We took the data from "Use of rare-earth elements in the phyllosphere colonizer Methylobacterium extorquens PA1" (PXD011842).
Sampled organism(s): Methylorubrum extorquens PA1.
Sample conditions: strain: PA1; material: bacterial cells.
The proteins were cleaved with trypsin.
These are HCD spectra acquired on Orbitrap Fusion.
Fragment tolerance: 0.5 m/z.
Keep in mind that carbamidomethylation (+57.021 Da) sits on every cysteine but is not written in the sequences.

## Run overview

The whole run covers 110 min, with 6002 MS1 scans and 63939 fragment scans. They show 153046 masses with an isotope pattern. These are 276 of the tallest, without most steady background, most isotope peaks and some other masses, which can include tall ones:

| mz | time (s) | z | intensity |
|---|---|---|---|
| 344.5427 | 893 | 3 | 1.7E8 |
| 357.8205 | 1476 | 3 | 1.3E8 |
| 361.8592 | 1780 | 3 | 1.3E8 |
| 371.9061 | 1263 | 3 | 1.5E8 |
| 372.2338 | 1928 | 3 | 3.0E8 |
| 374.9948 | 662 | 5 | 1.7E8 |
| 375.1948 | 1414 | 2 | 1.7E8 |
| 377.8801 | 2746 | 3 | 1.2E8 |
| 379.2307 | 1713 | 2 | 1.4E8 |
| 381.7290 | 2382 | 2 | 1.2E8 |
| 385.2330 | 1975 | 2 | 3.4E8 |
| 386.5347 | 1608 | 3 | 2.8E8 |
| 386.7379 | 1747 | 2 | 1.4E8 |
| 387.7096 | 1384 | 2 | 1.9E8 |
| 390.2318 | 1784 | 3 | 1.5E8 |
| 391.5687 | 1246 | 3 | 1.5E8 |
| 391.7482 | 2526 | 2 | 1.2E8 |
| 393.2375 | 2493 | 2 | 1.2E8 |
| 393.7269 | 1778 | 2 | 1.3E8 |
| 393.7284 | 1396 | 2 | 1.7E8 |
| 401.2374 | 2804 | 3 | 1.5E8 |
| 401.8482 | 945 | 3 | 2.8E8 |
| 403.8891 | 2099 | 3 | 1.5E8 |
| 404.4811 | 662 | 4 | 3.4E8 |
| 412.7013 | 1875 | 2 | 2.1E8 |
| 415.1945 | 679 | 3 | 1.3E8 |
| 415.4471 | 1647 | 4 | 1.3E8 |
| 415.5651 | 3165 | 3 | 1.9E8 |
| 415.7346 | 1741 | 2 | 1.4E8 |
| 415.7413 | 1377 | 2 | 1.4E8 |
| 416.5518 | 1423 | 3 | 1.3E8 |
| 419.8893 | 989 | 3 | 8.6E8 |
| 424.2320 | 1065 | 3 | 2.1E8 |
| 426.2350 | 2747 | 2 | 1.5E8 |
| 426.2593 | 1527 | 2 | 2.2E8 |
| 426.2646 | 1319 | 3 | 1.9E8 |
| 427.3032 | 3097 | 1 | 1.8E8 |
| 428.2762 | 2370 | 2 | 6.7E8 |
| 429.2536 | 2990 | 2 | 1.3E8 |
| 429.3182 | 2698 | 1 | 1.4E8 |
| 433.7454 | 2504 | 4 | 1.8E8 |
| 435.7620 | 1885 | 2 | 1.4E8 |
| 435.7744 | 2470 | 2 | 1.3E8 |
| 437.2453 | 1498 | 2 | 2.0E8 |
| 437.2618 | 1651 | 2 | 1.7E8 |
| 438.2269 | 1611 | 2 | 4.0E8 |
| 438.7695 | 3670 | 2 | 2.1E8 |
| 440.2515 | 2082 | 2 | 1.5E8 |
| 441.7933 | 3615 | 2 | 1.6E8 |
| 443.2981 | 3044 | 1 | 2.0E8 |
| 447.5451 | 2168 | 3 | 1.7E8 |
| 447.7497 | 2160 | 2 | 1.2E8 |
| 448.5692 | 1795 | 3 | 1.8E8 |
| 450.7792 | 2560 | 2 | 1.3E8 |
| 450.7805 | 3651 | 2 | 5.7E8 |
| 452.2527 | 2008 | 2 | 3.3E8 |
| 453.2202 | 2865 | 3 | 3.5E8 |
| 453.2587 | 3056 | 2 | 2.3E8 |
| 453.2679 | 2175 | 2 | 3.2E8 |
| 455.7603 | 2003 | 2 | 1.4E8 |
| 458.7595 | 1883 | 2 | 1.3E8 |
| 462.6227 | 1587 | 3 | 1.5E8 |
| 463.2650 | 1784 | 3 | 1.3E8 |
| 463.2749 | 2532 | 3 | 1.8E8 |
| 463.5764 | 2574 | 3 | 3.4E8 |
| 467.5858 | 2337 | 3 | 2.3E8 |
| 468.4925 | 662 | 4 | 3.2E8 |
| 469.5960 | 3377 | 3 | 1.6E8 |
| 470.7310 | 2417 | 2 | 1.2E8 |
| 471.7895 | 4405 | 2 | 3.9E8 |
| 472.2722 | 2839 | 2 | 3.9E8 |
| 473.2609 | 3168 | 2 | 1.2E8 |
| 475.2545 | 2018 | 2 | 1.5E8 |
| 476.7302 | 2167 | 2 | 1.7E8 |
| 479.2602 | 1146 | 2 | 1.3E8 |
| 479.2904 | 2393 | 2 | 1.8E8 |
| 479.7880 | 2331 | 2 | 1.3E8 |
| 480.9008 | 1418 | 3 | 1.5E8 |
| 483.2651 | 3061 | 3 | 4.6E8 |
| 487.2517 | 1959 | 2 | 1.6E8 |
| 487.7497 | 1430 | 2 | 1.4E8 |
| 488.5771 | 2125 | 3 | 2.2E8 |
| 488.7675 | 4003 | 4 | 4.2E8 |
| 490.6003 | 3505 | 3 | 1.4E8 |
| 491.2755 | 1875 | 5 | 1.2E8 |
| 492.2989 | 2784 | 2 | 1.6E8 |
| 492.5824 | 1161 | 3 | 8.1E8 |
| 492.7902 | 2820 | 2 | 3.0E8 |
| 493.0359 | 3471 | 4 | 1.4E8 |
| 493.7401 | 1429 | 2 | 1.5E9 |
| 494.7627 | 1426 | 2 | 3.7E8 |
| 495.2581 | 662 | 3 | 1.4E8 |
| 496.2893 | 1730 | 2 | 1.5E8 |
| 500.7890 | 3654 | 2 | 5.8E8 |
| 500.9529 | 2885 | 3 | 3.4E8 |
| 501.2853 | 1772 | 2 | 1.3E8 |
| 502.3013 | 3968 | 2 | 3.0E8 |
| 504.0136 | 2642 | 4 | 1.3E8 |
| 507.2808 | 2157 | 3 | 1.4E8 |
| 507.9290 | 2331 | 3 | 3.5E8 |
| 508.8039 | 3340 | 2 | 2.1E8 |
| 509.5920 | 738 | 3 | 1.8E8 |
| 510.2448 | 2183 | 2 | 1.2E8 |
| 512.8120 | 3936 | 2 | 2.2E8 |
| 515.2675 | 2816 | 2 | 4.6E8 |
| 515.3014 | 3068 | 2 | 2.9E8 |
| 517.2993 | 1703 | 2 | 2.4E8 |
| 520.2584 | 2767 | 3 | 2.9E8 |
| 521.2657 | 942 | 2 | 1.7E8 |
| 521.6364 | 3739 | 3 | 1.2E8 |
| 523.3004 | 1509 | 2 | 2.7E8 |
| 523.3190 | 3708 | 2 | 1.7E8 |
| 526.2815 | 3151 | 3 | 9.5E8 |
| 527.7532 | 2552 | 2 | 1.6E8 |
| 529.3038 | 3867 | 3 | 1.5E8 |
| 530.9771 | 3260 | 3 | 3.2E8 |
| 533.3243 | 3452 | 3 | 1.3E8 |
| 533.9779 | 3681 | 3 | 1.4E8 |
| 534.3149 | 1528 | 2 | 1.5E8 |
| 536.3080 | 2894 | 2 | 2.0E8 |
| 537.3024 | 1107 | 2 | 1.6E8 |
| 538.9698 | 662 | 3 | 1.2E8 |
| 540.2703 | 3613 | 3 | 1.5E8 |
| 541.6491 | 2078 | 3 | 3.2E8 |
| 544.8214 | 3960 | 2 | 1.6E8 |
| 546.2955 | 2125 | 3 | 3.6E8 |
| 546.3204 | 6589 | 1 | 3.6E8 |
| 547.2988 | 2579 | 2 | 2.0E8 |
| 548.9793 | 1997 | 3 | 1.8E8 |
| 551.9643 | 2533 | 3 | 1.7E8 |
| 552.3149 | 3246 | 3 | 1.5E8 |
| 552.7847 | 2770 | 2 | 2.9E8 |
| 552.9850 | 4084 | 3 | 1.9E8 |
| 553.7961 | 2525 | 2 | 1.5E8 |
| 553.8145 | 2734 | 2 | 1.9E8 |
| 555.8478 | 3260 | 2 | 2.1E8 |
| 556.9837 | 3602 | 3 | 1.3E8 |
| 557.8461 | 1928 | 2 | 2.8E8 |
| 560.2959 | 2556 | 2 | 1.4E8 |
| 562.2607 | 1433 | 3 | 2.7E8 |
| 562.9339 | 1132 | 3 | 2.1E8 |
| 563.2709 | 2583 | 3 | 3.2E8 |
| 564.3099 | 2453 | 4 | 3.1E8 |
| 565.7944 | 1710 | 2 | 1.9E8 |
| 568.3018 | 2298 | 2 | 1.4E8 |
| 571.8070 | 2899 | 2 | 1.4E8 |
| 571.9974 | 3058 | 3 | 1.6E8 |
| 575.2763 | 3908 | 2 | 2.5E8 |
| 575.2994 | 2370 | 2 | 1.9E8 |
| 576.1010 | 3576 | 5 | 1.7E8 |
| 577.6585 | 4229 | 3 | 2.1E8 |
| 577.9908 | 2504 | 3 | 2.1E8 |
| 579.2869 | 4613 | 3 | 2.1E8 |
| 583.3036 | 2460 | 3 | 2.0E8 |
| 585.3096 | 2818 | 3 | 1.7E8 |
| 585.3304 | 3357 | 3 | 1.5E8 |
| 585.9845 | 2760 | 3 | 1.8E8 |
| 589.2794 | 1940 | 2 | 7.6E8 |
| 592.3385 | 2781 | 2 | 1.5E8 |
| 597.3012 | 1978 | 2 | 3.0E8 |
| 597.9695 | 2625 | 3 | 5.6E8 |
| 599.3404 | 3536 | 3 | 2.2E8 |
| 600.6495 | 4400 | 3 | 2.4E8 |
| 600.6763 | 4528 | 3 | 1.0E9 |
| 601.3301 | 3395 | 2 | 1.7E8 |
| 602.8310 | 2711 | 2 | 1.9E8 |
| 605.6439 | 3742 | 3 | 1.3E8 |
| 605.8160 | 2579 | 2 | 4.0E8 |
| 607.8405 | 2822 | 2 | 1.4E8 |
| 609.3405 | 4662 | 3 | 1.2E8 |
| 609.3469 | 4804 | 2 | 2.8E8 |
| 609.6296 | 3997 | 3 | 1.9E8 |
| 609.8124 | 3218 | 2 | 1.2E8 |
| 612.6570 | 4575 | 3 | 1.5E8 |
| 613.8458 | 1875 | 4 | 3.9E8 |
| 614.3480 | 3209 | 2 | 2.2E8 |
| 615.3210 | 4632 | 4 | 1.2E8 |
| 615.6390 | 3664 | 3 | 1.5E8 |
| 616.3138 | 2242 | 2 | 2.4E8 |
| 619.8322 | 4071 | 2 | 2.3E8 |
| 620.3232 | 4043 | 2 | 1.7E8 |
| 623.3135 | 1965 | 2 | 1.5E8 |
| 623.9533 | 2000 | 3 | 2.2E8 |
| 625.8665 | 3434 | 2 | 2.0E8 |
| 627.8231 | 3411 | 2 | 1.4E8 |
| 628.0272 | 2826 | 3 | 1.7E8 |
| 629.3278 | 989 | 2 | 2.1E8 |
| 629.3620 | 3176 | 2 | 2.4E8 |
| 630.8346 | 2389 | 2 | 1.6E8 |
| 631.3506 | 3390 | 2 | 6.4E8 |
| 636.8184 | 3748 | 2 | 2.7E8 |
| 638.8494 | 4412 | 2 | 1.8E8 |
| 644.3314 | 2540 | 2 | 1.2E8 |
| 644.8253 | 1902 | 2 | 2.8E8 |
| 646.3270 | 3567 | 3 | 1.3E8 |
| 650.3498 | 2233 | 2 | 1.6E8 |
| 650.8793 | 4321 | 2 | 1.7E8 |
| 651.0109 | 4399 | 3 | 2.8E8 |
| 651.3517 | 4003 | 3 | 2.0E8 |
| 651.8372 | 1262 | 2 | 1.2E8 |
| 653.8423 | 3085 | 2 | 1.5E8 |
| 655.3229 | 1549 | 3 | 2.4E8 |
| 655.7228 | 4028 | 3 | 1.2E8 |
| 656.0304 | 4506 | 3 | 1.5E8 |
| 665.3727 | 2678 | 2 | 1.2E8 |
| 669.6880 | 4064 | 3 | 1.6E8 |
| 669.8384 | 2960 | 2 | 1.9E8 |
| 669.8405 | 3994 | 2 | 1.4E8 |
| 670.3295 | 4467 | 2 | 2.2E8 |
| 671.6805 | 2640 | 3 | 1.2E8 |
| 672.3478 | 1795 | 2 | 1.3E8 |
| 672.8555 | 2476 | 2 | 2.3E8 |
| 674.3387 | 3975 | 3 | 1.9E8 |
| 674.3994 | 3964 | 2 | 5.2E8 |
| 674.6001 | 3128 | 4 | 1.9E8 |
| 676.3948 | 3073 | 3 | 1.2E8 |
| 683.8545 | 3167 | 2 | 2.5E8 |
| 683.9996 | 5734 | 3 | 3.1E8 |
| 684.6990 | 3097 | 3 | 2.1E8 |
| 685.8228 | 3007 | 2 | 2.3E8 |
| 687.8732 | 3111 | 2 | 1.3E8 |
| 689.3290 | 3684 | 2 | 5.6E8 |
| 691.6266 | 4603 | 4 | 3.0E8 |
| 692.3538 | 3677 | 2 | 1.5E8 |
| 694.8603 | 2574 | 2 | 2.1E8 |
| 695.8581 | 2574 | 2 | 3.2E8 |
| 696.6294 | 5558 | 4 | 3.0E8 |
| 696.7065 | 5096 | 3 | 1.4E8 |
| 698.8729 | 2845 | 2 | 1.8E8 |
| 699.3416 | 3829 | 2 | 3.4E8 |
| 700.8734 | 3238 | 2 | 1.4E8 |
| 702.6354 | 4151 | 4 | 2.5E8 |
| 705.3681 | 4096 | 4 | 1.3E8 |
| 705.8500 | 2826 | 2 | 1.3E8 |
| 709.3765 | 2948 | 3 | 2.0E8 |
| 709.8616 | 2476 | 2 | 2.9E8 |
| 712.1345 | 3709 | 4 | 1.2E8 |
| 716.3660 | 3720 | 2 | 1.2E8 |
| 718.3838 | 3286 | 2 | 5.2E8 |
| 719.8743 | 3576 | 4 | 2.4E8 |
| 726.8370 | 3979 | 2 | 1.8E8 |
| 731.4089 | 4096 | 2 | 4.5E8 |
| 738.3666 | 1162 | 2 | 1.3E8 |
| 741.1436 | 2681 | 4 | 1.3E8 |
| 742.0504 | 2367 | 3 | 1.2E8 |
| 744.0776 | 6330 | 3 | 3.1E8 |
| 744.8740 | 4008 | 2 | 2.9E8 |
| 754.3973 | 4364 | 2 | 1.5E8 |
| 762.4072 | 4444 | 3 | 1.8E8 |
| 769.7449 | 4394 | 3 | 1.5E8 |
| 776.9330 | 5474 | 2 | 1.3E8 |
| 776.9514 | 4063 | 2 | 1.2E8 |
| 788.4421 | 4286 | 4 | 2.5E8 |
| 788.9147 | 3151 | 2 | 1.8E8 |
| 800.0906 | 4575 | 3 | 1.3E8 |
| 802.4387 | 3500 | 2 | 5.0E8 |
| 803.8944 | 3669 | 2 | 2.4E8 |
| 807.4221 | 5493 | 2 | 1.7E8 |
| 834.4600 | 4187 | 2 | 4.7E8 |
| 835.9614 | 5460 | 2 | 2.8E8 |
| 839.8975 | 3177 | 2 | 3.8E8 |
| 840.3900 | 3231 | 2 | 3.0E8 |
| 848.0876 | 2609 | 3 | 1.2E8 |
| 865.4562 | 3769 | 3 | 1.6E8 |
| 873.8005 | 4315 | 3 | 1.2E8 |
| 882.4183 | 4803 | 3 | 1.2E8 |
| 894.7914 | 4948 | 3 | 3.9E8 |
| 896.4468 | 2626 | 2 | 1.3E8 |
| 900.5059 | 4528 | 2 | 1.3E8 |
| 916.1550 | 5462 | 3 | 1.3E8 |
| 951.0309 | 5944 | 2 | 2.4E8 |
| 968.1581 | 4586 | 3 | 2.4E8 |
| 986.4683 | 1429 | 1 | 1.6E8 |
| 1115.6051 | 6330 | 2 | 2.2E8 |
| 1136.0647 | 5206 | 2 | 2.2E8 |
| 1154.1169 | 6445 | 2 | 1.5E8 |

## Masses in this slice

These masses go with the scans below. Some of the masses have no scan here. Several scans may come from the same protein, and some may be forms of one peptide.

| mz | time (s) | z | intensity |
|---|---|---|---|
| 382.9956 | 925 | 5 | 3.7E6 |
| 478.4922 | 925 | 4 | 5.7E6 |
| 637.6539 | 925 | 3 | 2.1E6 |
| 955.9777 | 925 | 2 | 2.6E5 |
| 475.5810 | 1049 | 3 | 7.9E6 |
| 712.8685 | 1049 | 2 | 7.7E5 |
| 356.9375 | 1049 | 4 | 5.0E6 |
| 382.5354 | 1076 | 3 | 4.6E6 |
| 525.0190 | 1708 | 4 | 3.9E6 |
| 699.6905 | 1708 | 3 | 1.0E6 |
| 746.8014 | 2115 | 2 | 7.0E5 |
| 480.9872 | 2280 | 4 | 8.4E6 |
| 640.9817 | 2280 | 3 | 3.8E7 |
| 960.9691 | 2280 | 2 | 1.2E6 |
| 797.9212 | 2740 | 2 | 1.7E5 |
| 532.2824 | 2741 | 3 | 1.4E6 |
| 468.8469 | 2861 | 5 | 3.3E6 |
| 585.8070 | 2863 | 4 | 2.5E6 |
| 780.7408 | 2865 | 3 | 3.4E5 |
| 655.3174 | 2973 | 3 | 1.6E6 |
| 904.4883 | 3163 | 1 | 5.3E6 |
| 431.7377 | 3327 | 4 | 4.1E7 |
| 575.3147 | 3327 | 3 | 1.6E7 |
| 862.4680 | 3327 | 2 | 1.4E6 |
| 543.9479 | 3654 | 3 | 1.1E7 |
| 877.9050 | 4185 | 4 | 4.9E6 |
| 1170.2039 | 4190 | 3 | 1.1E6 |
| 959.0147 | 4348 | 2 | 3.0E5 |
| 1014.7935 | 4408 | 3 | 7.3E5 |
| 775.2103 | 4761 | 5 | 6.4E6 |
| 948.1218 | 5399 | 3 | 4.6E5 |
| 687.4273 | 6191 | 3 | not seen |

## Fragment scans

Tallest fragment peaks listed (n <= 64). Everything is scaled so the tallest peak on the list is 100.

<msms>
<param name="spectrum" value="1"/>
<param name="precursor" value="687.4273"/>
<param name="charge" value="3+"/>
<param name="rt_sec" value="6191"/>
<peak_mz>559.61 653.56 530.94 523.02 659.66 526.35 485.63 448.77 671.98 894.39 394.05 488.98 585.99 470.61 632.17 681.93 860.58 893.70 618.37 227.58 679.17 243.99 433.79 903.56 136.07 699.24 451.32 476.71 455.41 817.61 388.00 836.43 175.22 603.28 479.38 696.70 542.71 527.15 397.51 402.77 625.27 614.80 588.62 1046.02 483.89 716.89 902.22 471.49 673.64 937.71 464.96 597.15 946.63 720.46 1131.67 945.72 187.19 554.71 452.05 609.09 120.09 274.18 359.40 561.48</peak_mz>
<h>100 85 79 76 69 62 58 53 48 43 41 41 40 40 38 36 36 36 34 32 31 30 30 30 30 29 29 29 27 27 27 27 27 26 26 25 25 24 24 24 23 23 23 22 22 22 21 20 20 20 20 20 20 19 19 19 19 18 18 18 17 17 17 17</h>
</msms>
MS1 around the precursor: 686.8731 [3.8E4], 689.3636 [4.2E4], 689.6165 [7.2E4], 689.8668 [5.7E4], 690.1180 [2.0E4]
Rank 1: unknown

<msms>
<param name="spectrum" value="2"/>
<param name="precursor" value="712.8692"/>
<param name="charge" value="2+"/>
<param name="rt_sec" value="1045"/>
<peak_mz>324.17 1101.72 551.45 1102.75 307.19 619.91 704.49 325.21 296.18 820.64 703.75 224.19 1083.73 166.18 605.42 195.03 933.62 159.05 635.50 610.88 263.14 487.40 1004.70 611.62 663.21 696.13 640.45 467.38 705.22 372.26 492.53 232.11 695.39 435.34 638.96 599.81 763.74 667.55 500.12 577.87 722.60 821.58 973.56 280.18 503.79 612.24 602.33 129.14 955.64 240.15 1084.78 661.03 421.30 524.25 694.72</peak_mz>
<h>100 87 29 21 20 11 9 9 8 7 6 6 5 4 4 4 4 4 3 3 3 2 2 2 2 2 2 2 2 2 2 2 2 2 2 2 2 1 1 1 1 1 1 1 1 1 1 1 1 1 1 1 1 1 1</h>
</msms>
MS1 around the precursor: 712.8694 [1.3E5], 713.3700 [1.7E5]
Rank 1: WHPAIGKAEGSGSK
How sure: high, 99%
Identified fragments: b2 (324.17), y12 (1101.72), y12²⁺ (551.45), y12 iso1 (1102.75), b2-NH3 (307.19), y13²⁺ (619.91), a2 (296.18), y9 (820.64), y12-H2O (1083.73), b5 (605.42), y10 (933.62), y7 (635.50), y13-H2O²⁺ (610.88), y9 iso1 (821.58), y12-H2O iso1 (1084.78)

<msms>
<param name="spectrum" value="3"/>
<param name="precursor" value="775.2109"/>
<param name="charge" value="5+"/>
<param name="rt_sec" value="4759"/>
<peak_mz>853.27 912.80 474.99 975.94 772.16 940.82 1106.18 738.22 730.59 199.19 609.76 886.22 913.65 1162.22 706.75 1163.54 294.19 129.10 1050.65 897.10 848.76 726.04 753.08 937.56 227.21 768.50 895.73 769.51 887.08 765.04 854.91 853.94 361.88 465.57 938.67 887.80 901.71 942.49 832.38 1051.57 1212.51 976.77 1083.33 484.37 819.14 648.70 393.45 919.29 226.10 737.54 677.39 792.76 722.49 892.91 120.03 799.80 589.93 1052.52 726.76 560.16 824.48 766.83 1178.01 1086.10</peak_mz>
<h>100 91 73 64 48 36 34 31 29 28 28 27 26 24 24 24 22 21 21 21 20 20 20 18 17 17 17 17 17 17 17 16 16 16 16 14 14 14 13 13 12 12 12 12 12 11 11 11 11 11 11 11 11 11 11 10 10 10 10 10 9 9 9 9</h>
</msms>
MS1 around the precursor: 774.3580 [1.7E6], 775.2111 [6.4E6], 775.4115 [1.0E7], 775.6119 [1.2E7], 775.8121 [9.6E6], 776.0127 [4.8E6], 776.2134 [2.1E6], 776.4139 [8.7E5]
Rank 1: no peptide assigned

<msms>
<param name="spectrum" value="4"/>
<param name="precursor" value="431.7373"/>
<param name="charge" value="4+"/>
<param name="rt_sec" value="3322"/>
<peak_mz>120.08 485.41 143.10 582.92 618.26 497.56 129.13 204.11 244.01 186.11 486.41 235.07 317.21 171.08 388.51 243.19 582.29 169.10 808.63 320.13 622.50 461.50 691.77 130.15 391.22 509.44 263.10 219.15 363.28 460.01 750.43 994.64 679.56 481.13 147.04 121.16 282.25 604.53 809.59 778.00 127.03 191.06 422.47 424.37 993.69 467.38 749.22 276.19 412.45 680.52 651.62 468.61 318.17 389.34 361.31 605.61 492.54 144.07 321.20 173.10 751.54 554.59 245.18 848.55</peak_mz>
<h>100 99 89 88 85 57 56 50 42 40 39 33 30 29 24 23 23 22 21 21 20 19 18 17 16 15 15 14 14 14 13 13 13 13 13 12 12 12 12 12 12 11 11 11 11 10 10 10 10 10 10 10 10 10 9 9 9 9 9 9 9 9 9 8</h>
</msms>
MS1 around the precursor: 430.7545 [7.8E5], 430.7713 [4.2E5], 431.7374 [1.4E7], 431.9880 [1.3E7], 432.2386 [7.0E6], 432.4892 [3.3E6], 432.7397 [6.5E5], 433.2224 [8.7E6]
Rank 1: VAGDFAGIGKWHPAIGK
How sure: high, 99%
Identified fragments: immonium F (120.08), y5 (485.41), a2 (143.10), b7 or y12²⁺ (618.26), y9²⁺ (497.56), y1-H2O (129.13), y2 (204.11), y2-H2O (186.11), y5 iso1 (486.41), y3 (317.21), b2 (171.08), y11²⁺ (582.29), y7 (808.63), y6 (622.50), y13³⁺ (461.50), y13²⁺ (691.77), y1 (147.04), y7 iso1 (809.59), y9 (993.69), y5-H2O (467.38), y14²⁺ (749.22), y12³⁺ (412.45)

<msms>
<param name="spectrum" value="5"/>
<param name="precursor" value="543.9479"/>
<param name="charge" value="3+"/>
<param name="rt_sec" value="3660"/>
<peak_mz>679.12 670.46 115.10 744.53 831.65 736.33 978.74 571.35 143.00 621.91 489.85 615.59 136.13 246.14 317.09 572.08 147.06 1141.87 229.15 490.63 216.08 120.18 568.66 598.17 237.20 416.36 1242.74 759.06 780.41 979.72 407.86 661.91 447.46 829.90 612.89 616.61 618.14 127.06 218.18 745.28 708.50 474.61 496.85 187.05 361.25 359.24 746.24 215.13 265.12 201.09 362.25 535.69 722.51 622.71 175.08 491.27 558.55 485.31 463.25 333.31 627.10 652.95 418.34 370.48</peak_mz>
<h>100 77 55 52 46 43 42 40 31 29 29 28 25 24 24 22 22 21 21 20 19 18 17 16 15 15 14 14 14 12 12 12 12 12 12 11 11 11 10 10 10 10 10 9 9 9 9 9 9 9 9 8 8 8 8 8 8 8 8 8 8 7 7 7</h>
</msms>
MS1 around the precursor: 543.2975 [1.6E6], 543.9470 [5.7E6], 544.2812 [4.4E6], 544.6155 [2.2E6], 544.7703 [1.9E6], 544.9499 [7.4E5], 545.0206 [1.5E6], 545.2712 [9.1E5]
Rank 1: AAMNTYFSEGLKGLK
How sure: high, 99%
Identified fragments: y12²⁺ (679.12), a2 (115.10), y7 or y13²⁺ (744.53), y8 (831.65), y9 (978.74), y10²⁺ (571.35), b2 (143.00), y11²⁺ (621.91), y9²⁺ (489.85), y6 (615.59), immonium Y (136.13), a3 (246.14), y3 (317.09), y1 (147.06), y10 (1141.87), immonium F (120.18), y8²⁺ (416.36), y11 (1242.74), y9 iso1 (979.72), y6 iso1 (616.61), y13³⁺ (496.85), y5 (558.55), b4-H2O (370.48)

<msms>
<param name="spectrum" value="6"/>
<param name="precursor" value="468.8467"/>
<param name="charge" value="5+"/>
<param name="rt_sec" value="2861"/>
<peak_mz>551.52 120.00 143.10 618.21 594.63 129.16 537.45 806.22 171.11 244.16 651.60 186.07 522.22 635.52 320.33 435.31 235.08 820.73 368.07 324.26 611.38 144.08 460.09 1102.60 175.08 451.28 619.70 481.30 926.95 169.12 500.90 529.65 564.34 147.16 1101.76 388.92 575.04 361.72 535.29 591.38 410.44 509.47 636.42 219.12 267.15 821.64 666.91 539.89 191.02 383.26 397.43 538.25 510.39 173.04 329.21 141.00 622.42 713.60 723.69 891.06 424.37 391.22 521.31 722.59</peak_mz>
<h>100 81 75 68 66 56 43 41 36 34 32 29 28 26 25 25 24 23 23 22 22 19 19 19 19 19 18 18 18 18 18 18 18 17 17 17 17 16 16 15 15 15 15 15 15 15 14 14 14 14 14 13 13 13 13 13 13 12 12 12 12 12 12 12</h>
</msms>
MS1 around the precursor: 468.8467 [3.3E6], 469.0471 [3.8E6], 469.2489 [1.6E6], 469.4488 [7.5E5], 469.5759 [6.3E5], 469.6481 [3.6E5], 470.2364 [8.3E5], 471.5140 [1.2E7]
Against scan 4, this peptide measures about 616.28 Da heavier. Shared peaks include that scan's b2 and y1. Shifted by that mass, divided by the ion's charge: scan 4's y5 to 1101.76 (y12 here), y13³⁺ to 666.91 (y20³⁺ here).
Rank 1: VAGDFAGIGKWHPAIGKAEGSGSK
How sure: fairly high, 90%
Identified fragments: y12²⁺ (551.52), immonium F (120.00), a2 (143.10), b7 (618.21), y1-H2O (129.16), y16³⁺ (537.45), b2 (171.11), y7 (635.52), y5 (435.31), b11 (1102.60), y6 (564.34), y1 (147.16), y12 (1101.76), y20³⁺ (666.91)

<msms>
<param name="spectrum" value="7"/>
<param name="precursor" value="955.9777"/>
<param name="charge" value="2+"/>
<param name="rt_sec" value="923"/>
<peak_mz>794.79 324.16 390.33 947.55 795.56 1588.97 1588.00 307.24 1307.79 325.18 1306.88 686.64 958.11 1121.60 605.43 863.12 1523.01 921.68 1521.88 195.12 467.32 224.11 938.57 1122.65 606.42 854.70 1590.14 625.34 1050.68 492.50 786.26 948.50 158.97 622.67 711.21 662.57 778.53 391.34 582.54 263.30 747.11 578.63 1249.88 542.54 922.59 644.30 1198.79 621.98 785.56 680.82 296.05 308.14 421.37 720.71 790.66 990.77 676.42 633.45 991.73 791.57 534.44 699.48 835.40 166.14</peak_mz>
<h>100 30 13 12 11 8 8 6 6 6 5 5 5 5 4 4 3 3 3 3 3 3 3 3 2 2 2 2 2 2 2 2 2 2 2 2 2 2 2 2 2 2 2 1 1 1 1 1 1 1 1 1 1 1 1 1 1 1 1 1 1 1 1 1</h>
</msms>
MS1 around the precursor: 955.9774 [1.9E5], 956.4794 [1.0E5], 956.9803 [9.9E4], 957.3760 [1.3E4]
Relative to scan 2, the neutral mass is about 486.22 Da heavier. Recurring here: that scan's b2 and b5. Moved by the same mass, divided by the ion's charge: that scan's y7 to 1121.60 (y12 here), y9 to 1306.88 (y14 here), y12 to 1588.00 (y17 here), y12²⁺ to 794.79 (y17²⁺ here), y13²⁺ to 863.12 (y18²⁺ here).
Rank 1: WHPAIGKAEGSGSKDGGTR
How sure: high, 99%
Identified fragments: y17²⁺ (794.79), b2 (324.16), y4 (390.33), y17 iso1 (1588.97), y17 (1588.00), b2-NH3 (307.24), y14 (1306.88), y12 (1121.60), b5 (605.43), y18²⁺ (863.12), b15 iso1 (1523.01), y10 (921.68), b15 (1521.88), y12 iso1 (1122.65), y13²⁺ (625.34), y11 (1050.68), b4 (492.50), y4 iso1 (391.34), y10 iso1 (922.59), y6 (633.45)

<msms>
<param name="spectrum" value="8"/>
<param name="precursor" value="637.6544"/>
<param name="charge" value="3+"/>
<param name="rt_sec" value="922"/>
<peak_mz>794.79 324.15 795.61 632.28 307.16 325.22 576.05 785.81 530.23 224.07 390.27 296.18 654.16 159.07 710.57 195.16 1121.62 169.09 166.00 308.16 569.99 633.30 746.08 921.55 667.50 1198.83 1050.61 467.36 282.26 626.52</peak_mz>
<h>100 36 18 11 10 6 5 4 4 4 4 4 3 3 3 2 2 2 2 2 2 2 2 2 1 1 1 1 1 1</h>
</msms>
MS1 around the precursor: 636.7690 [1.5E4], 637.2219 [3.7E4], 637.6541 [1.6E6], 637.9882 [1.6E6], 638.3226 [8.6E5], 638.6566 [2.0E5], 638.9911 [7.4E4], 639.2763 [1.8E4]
The same neutral mass as scan 7, at another charge and at about the same time. Recurring here: scan 7's b2, y4, y10, y11, y12 and y17²⁺.
Rank 1: WHPAIGKAEGSGSKDGGTR
How sure: high, 99%
Identified fragments: y17²⁺ (794.79), b2 (324.15), b2-NH3 (307.16), y18³⁺ (576.05), y17³⁺ (530.23), y4 (390.27), a2 (296.18), y14²⁺ (654.16), y15²⁺ (710.57), y12 (1121.62), y10 (921.55), y11 (1050.61)

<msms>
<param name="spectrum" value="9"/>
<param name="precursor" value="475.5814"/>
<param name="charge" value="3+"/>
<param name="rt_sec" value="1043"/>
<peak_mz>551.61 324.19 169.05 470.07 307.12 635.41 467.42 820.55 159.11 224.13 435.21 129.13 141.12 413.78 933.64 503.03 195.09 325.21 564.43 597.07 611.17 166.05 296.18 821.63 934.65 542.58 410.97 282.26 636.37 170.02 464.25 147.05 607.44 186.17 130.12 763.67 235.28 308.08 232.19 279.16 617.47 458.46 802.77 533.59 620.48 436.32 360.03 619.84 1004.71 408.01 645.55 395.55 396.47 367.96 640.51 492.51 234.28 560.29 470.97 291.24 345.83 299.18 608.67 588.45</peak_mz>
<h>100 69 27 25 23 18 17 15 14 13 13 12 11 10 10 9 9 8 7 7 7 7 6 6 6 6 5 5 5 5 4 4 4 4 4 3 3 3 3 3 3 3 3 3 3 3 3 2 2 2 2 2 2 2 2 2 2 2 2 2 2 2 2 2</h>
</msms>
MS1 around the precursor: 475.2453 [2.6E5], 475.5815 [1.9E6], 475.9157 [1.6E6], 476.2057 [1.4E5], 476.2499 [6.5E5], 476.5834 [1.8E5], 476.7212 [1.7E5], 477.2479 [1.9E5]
Same neutral mass as scan 2, at another charge and at about the same time. Recurring here: that scan's b2, y7, y9, y10, y12²⁺ and y13²⁺.
Rank 1: WHPAIGKAEGSGSK
How sure: high, 99%
Identified fragments: y12²⁺ (551.61), b2 (324.19), parent-H2O³⁺ (470.07), y7 (635.41), y10²⁺ (467.42), y9 (820.55), immonium W (159.11), y5 (435.21), y1-H2O (129.13), y13³⁺ (413.78), y10 (933.64), y11²⁺ (503.03), y6 (564.43), a2 (296.18), y9 iso1 (821.63), y10 iso1 (934.65), y9²⁺ (410.97), y7 iso1 (636.37), y8 (763.67), y5 iso1 (436.32), y13²⁺ (619.84), y11 (1004.71), b4 (492.51), y2 (234.28), y3 (291.24)

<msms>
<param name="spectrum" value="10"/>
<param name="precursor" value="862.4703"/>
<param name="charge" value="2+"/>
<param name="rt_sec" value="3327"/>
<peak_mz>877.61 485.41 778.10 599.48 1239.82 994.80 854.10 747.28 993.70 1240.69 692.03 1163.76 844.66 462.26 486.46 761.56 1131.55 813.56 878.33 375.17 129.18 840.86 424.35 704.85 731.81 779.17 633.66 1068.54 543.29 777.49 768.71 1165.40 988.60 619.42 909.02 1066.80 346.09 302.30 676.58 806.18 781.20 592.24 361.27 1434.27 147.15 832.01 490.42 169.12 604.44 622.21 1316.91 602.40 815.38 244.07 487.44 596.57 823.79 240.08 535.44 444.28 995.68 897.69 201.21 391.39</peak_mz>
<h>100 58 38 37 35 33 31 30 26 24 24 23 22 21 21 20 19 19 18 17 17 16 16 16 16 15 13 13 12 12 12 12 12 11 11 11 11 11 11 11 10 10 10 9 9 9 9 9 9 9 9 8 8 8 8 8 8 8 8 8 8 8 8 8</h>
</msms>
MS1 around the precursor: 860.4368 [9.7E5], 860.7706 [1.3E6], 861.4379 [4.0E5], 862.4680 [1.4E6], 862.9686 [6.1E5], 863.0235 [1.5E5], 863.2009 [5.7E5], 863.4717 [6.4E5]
The same neutral mass as scan 4, at another charge and at about the same time. Recurring here: that scan's y1, y5 and y9.
Rank 1: VAGDFAGIGKWHPAIGK
How sure: high, 99%
Identified fragments: y5 (485.41), b12 (1239.82), y9 (993.70), b12 iso1 (1240.69), y11 (1163.76), a5 (462.26), y5 iso1 (486.46), y1-H2O (129.18), b6-H2O (543.29), y15²⁺ (777.49), y15-H2O²⁺ (768.71), y1 (147.15), b5 (490.42), y6-H2O (604.44)

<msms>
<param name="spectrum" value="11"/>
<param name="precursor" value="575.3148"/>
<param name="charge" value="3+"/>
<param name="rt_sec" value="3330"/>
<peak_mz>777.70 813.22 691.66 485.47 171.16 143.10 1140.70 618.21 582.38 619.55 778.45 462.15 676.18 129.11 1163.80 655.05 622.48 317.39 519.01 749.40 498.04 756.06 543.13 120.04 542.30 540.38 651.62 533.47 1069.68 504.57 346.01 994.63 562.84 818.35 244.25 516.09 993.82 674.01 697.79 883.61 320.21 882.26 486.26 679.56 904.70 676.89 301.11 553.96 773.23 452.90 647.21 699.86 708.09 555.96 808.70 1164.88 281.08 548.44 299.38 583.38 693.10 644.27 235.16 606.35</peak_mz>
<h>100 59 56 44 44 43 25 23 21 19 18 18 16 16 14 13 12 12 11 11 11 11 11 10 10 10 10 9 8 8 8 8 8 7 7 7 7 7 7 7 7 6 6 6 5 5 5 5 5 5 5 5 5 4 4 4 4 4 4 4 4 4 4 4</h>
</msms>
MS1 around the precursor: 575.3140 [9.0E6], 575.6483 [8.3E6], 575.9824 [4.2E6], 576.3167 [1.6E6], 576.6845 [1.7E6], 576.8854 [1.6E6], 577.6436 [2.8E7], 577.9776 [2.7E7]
The same neutral mass as scan 4, at another charge and at about the same time. Recurring here: scan 4's y3, y5, y6, y7, y9, y11²⁺, y13²⁺ and y14²⁺.
Rank 1: VAGDFAGIGKWHPAIGK
How sure: high, 99%
Identified fragments: y15²⁺ (777.70), y16²⁺ (813.22), y13²⁺ (691.66), y5 (485.47), b2 (171.16), a2 (143.10), y12²⁺ or b7 (618.21), y11²⁺ (582.38), y1-H2O (129.11), y11 (1163.80), y6 (622.48), y3 (317.39), y15³⁺ (519.01), y14²⁺ (749.40), immonium F (120.04), a6 (533.47), y9 (993.82), y10²⁺ (553.96), y7 (808.70), y11 iso1 (1164.88), y3-H2O (299.38)

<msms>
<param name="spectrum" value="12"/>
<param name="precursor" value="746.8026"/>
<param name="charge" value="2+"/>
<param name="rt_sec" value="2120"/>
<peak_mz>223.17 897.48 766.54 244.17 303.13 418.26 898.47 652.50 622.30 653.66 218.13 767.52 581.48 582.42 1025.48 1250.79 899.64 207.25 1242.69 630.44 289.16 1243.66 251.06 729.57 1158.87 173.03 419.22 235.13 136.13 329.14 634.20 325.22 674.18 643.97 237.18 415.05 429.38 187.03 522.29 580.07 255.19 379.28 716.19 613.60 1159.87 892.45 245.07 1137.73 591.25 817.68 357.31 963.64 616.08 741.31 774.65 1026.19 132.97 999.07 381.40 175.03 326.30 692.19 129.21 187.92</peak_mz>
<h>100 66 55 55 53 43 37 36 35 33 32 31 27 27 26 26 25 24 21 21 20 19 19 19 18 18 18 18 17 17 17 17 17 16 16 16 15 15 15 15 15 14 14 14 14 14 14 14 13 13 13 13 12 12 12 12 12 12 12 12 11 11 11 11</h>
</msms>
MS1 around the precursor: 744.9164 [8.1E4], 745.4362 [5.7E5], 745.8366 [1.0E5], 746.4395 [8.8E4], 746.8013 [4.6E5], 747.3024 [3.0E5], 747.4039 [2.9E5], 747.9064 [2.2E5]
Rank 1: SYGCQMNAYDAGR
How sure: high, 99%
Identified fragments: a2 (223.17), y8 (897.48), y7 (766.54), y3 (303.13), y4 (418.26), y8 iso1 (898.47), y6 (652.50), y7 iso1 (767.52), y5 (581.48), y9 (1025.48), y11 (1242.69), y11 iso1 (1243.66), b2 (251.06), immonium Y (136.13), y1 (175.03)

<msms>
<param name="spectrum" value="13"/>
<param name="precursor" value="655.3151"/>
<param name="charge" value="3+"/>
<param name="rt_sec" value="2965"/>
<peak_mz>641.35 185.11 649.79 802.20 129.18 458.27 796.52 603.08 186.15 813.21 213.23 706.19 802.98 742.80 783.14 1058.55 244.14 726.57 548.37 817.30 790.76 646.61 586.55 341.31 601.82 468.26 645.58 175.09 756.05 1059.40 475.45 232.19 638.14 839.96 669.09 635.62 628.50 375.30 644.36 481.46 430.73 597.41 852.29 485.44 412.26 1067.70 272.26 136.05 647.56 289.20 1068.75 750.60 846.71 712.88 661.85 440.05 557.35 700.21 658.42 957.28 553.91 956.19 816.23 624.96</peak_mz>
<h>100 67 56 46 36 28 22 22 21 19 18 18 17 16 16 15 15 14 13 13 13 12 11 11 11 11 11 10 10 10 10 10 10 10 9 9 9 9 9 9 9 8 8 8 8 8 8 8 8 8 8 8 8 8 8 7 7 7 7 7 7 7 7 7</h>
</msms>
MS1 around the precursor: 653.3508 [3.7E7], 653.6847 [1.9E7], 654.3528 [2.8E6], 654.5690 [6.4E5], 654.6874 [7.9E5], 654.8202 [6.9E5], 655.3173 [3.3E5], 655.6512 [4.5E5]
Rank 1: [+43.0058]-NGGKLEESLDEYKPEGR
How sure: medium, 75%
Could also be: anything else (very low, 25%)
Identified fragments: b14²⁺ (802.20), y4 (458.27), y16³⁺ (603.08), y13²⁺ (783.14), a3 (244.14), y12²⁺ (726.57), y5 (586.55), y1 (175.09), y2 (232.19), y6²⁺ (375.30), y10²⁺ or b16³⁺ (597.41), b3 (272.26), immonium Y (136.05), y11²⁺ (661.85), y9²⁺ (553.91)

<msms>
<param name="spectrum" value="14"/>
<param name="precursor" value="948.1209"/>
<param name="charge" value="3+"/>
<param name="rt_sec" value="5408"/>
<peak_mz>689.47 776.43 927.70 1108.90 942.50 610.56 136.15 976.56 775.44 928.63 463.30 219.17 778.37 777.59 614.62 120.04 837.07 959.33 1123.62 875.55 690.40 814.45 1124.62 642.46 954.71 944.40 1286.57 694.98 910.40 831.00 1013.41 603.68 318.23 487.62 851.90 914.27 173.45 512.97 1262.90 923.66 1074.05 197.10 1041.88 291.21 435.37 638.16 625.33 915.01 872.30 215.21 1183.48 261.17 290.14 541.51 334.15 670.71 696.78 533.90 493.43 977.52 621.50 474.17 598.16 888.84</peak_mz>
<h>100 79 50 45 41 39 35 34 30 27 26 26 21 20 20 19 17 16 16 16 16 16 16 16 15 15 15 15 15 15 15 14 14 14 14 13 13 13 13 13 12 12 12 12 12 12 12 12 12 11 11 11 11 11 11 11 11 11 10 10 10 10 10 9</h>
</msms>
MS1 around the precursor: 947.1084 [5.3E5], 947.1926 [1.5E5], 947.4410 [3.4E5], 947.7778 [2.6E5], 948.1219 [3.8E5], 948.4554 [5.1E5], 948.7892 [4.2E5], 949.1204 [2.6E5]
Rank 1: MGEPNLTALPVSSYSATFTVSPEGDGSK
How sure: fairly high, 90%
Identified fragments: y7 (689.47), y8 (776.43), b9 (927.70), parent-H2O³⁺ (942.50), immonium Y (136.15), y10 (976.56), b9 iso1 (928.63), y5 (463.30), y8 iso1 (777.59), immonium F (120.04), y11 (1123.62), y9 (875.55), y7 iso1 (690.40), b8 (814.45), b6 (642.46), b3 (318.23), y3 (291.21), b6-NH3 (625.33), a3 (290.14), y10 iso1 (977.52)

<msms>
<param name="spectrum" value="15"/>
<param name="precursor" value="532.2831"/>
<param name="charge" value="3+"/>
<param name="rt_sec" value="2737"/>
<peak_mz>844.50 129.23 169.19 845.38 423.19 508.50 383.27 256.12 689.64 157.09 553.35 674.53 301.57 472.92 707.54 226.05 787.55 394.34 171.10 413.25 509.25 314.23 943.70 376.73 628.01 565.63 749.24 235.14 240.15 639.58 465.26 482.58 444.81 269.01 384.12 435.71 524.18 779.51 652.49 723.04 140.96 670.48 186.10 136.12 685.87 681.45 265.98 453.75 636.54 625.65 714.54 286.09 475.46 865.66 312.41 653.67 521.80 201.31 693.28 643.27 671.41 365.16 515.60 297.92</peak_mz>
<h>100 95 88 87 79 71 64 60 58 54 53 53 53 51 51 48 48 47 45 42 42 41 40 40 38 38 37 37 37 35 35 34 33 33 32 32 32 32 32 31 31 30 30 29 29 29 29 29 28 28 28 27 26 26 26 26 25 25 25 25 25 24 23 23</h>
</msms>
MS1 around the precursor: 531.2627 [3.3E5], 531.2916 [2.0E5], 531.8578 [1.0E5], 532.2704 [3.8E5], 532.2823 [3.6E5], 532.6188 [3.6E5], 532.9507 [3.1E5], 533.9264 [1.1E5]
Rank 1: APAVDVVVGPQSYHR
How sure: high, 99%
Identified fragments: y7 (844.50), b2 (169.19), y7²⁺ (423.19), b6 (553.35), y6 (787.55), b3 (240.15), b7 (652.49), immonium Y (136.12), b10²⁺ (453.75), y3 (475.46), y2 (312.41), y9²⁺ (521.80)

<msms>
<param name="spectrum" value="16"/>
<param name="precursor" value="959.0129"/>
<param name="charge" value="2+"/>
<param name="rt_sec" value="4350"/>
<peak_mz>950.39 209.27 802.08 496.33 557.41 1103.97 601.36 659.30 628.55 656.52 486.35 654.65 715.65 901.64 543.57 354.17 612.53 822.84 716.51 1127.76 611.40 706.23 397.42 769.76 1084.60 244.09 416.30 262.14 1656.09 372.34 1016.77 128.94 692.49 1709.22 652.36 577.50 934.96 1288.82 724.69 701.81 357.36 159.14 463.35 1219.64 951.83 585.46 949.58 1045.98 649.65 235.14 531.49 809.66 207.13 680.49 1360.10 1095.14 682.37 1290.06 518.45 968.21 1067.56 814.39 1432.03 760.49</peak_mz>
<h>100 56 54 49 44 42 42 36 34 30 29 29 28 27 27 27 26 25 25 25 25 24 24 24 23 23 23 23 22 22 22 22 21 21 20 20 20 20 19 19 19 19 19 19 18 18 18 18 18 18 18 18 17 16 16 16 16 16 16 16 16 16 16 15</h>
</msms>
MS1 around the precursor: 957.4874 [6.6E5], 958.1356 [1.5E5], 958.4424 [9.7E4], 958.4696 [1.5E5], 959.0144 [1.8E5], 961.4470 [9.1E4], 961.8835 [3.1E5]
Rank 1: HAYNAASVGTLTEILVEK at M+1
How sure: high, 99%
Identified fragments: b2 (209.27), b5 (557.41), y5 or y11²⁺ (601.36), b6 (628.55), b4 (486.35), b7 (715.65), b3-H2O (354.17), b6-NH3 (611.40), b3 (372.34), y12 (1288.82), y3-H2O (357.36), parent-H2O²⁺ (949.58), y9 (1045.98), y13²⁺ (680.49), y13 (1360.10), b11-H2O (1067.56), b8 (814.39)

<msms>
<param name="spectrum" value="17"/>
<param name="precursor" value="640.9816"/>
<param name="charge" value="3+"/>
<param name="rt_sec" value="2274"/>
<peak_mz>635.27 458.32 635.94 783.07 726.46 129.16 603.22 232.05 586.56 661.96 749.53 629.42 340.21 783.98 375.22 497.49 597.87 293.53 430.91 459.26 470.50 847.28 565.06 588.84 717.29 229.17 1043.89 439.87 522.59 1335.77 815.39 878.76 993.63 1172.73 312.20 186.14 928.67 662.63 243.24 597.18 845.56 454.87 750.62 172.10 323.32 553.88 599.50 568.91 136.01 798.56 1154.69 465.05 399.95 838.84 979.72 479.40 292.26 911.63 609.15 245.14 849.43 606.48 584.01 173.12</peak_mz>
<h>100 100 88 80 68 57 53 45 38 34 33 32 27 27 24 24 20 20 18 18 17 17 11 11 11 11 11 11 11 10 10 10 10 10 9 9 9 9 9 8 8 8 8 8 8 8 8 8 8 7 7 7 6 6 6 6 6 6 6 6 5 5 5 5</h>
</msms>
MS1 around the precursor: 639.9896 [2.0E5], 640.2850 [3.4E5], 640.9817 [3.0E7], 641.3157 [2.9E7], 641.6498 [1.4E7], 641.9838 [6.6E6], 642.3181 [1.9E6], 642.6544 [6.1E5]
Rank 1: NGGKLEESLDEYKPEGR
How sure: high, 99%
Identified fragments: parent-H2O³⁺ (635.27), y4 (458.32), y13²⁺ (783.07), y12²⁺ (726.46), y16³⁺ (603.22), y2 (232.05), y5 (586.56), y11²⁺ (661.96), y6 (749.53), b4-NH3 (340.21), y6²⁺ (375.22), y8²⁺ (497.49), y4 iso1 (459.26), b5 (470.50), y14²⁺ (847.28), b3 (229.17), y7²⁺ (439.87), b10²⁺ or y13³⁺ (522.59), b12 (1335.77), b8 (815.39), y7 (878.76), y8 (993.63), b11 (1172.73), b9 (928.67), y10²⁺ or y16-H2O³⁺ (597.18), b15²⁺ (845.56), y6 iso1 (750.62), b2 (172.10), y9²⁺ (553.88), b6 (599.50), immonium Y (136.01), b8-NH3 (798.56), b11-H2O (1154.69), b9²⁺ (465.05), b9-NH3 (911.63)

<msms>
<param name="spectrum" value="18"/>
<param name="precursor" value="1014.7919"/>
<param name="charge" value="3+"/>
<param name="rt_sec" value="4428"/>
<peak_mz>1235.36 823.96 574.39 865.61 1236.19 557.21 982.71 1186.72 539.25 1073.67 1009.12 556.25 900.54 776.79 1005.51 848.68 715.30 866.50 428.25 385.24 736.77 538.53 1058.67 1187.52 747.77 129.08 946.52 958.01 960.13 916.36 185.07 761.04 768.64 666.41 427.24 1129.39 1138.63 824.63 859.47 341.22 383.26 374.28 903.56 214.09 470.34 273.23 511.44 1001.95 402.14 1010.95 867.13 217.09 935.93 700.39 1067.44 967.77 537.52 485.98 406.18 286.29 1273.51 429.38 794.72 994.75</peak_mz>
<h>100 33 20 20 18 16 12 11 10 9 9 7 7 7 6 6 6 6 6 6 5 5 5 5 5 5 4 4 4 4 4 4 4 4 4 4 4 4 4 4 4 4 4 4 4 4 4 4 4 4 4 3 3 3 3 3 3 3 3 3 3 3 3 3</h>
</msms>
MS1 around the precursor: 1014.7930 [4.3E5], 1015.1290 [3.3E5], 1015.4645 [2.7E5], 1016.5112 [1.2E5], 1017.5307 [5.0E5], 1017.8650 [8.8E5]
Rank 1: GDTGNEPPENLSDEAGKAAMNTYFSEGLK
How sure: fairly high, 90%
Identified fragments: y23²⁺ (1235.36), y23³⁺ (823.96), b6 (574.39), b6-NH3 (557.21), y22²⁺ (1186.72), y20²⁺ (1073.67), parent-H2O³⁺ (1009.12), b6-H2O (556.25), y9 (1058.67), y1-H2O (129.08), y18²⁺ (960.13), y17²⁺ (916.36), b5-H2O (427.24)

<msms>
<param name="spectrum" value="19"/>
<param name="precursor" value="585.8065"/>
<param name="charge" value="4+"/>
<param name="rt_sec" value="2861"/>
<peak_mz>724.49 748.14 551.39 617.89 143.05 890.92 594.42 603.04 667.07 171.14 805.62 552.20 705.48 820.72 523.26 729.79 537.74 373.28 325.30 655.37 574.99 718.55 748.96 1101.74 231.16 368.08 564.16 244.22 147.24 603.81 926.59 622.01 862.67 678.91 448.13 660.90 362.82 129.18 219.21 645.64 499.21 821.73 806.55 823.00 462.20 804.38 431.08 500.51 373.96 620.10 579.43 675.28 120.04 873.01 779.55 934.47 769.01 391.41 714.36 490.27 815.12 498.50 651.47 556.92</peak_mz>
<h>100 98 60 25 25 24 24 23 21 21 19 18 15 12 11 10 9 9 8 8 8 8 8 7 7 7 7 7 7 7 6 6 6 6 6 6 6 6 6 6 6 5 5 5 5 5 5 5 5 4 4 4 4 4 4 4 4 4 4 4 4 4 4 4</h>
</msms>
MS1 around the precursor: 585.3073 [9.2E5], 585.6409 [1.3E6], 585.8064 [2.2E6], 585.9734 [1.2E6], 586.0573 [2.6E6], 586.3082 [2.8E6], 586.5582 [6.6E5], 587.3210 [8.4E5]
Same neutral mass as scan 6, in a different charge state and at about the same time. The peaks in common include that scan's b2, y1, y12, y12²⁺, y16³⁺ and y20³⁺.
Rank 1: VAGDFAGIGKWHPAIGKAEGSGSK
How sure: high, 99%
Identified fragments: y22³⁺ (724.49), y23³⁺ (748.14), y12²⁺ (551.39), y19³⁺ (617.89), a2 (143.05), y18²⁺ (890.92), y18³⁺ (594.42), y20³⁺ (667.07), b2 (171.14), y16²⁺ (805.62), y21³⁺ (705.48), y9 (820.72), y16³⁺ (537.74), b4-H2O (325.30), b20³⁺ (655.37), y12 (1101.74), y1 (147.24), y1-H2O (129.18), y9 iso1 (821.73), y13²⁺ (620.10), immonium F (120.04), b5 (490.27)

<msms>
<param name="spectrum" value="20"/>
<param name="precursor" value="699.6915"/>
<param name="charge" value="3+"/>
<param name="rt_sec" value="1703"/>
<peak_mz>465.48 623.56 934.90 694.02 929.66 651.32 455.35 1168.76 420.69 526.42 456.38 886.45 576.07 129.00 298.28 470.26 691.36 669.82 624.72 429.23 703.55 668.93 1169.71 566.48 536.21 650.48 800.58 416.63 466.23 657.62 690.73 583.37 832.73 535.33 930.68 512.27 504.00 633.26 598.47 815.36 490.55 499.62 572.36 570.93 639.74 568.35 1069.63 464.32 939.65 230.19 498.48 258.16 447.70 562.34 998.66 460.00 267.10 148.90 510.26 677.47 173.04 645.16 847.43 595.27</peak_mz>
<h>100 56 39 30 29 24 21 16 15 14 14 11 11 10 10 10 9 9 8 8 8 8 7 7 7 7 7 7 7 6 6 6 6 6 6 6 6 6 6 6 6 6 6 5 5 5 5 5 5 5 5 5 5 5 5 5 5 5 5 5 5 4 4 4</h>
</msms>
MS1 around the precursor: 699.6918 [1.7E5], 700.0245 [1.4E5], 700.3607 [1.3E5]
Rank 1: AGTPAAEREDAVPEAVKTER
How sure: high, 99%
Identified fragments: y8²⁺ (465.48), y17³⁺ (623.56), y17²⁺ (934.90), parent-H2O³⁺ (694.02), y8 (929.66), y18-H2O³⁺ (651.32), b12 (1168.76), b11-H2O²⁺ (526.42), y16²⁺ (886.45), b12-H2O²⁺ (576.07), b2 (129.00), y6 (703.55), b12 iso1 (1169.71), y7 (832.73), b11²⁺ (535.33), y8 iso1 (930.68), b7 (598.47), b11 (1069.63), b3 (230.19), b10 (998.66)

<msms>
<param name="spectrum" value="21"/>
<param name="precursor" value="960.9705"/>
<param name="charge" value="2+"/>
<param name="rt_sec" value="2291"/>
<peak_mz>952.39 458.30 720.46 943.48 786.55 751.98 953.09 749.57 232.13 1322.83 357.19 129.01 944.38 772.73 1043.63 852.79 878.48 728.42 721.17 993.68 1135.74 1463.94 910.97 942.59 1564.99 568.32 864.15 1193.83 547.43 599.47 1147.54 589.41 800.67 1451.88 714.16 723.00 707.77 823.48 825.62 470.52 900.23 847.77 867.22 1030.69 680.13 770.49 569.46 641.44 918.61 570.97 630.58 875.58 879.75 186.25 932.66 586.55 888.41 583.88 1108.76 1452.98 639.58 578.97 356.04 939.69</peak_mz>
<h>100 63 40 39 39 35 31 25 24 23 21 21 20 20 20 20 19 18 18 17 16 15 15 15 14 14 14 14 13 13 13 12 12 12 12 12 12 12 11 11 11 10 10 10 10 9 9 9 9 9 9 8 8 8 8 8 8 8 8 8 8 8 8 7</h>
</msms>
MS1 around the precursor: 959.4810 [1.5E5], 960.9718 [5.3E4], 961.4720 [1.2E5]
Same neutral mass as scan 17, in a different charge state and at about the same time. Shared peaks include scan 17's b5, b6, y2, y4, y5, y6, y7 and y8.
Rank 1: NGGKLEESLDEYKPEGR
How sure: high, 99%
Identified fragments: parent-H2O²⁺ (952.39), y4 (458.30), y6 (749.57), y2 (232.13), y11 (1322.83), b4 (357.19), b10 (1043.63), y7 (878.48), b7 (728.42), y8 (993.68), b13 (1463.94), y13 (1564.99), y10 (1193.83), b6 (599.47), y12 (1451.88), b5 (470.52), y15²⁺ (875.58), y5 (586.55), y12 iso1 (1452.98)

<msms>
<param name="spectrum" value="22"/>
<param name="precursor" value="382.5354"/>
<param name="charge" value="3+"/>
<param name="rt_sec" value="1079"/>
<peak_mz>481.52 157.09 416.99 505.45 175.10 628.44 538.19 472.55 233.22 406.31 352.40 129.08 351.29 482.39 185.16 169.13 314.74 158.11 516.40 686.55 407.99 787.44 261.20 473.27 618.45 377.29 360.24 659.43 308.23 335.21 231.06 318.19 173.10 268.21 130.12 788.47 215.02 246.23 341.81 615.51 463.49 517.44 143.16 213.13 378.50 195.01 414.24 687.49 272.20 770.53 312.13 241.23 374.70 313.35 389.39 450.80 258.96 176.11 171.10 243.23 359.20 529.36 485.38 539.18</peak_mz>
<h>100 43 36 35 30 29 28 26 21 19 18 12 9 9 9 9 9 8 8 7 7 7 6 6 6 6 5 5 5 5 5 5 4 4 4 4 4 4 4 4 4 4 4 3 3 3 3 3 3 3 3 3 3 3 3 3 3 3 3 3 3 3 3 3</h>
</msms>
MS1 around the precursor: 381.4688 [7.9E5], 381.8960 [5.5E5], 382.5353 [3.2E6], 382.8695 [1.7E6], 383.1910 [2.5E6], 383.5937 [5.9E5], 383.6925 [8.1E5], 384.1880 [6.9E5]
Rank 1: no peptide assigned

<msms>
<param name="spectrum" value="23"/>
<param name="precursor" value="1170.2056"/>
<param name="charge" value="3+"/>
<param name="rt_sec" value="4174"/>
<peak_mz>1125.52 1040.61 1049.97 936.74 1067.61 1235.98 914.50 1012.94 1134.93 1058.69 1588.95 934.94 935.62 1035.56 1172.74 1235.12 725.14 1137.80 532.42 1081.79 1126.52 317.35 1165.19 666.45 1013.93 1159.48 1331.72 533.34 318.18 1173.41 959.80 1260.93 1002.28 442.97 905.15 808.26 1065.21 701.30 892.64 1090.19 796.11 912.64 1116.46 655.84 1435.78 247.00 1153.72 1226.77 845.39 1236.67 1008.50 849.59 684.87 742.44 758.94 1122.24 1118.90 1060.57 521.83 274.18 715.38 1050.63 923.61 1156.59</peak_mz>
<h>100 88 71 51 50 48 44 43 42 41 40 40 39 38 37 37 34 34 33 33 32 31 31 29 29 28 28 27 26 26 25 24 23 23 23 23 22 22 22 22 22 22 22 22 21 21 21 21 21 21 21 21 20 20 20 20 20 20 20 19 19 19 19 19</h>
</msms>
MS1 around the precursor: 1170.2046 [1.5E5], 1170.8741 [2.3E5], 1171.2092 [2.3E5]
Compared with scan 18, this peptide measures about 466.24 Da heavier. Recurring here: scan 18's y9 and y23²⁺. Moved by the same mass: that scan's b6 to 1040.61 (b9 here).
Rank 1: FYRGDTGNEPPENLSDEAGKAAMNTYFSEGLK
How sure: fairly high, 90%
Identified fragments: b9 (1040.61), y9 (1058.69), y23²⁺ (1235.12), b10 (1137.80), y3 (317.35), y12²⁺ (666.45), y12 (1331.72), y11 (1260.93), y25³⁺ (905.15), b14²⁺ (796.11), y27²⁺ (1435.78)

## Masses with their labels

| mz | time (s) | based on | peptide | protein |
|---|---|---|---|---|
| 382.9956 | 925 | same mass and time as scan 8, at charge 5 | WHPAIGKAEGSGSKDGGTR | mxaD |
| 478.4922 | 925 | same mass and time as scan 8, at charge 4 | WHPAIGKAEGSGSKDGGTR | mxaD |
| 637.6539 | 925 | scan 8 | WHPAIGKAEGSGSKDGGTR | mxaD |
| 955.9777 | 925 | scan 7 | WHPAIGKAEGSGSKDGGTR | mxaD |
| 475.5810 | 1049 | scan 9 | WHPAIGKAEGSGSK | mxaD |
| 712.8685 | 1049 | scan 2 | WHPAIGKAEGSGSK | mxaD |
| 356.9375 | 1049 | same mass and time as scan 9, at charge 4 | WHPAIGKAEGSGSK | mxaD |
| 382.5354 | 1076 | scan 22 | unassigned | - |
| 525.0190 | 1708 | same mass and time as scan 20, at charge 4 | AGTPAAEREDAVPEAVKTER | miaB |
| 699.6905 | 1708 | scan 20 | AGTPAAEREDAVPEAVKTER | miaB |
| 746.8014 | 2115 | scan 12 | SYGCQMNAYDAGR | miaB |
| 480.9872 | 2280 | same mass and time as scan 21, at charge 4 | NGGKLEESLDEYKPEGR | mxaD |
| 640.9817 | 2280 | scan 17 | NGGKLEESLDEYKPEGR | mxaD |
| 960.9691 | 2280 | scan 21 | NGGKLEESLDEYKPEGR | mxaD |
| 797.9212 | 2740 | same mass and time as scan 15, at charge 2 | APAVDVVVGPQSYHR | miaB |
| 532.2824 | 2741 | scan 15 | APAVDVVVGPQSYHR | miaB |
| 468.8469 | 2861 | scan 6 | VAGDFAGIGKWHPAIGKAEGSGSK | mxaD |
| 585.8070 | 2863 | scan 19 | VAGDFAGIGKWHPAIGKAEGSGSK | mxaD |
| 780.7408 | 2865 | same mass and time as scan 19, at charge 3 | VAGDFAGIGKWHPAIGKAEGSGSK | mxaD |
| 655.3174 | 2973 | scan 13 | [+43.0058]-NGGKLEESLDEYKPEGR (uncertain) | mxaD, if the peptide is right |
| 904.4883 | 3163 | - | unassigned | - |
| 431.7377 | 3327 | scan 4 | VAGDFAGIGKWHPAIGK | mxaD |
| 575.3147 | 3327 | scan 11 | VAGDFAGIGKWHPAIGK | mxaD |
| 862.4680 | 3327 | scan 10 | VAGDFAGIGKWHPAIGK | mxaD |
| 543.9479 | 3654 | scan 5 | AAMNTYFSEGLKGLK | mxaD |
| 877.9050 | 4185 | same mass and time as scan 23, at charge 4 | FYRGDTGNEPPENLSDEAGKAAMNTYFSEGLK | mxaD |
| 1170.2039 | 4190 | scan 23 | FYRGDTGNEPPENLSDEAGKAAMNTYFSEGLK | mxaD |
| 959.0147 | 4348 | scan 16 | HAYNAASVGTLTEILVEK at M+1 | miaB |
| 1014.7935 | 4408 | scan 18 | GDTGNEPPENLSDEAGKAAMNTYFSEGLK | mxaD |
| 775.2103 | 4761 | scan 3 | unassigned | - |
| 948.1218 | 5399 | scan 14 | MGEPNLTALPVSSYSATFTVSPEGDGSK | mxaD |
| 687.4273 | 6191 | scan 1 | unassigned | - |

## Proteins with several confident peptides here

- Scans 2, 4, 5, 6, 7, 8, 9, 10, 11, 14, 17, 18, 19, 21 and 23: 9 peptides of MxaD protein (mxaD, Q49142, Methylorubrum extorquens). These scans cover residues 43-71, 77-93, 99-126 and 133-167 of its 176 residues. Scan 13 may belong here too.
- Scans 12, 15, 16 and 20: 4 peptides of tRNA-2-methylthio-N(6)-dimethylallyladenosine synthase (miaB, A9VYZ9, Methylorubrum extorquens). These scans cover residues 8-20, 98-112, 342-361 and 374-391 of its 446 residues.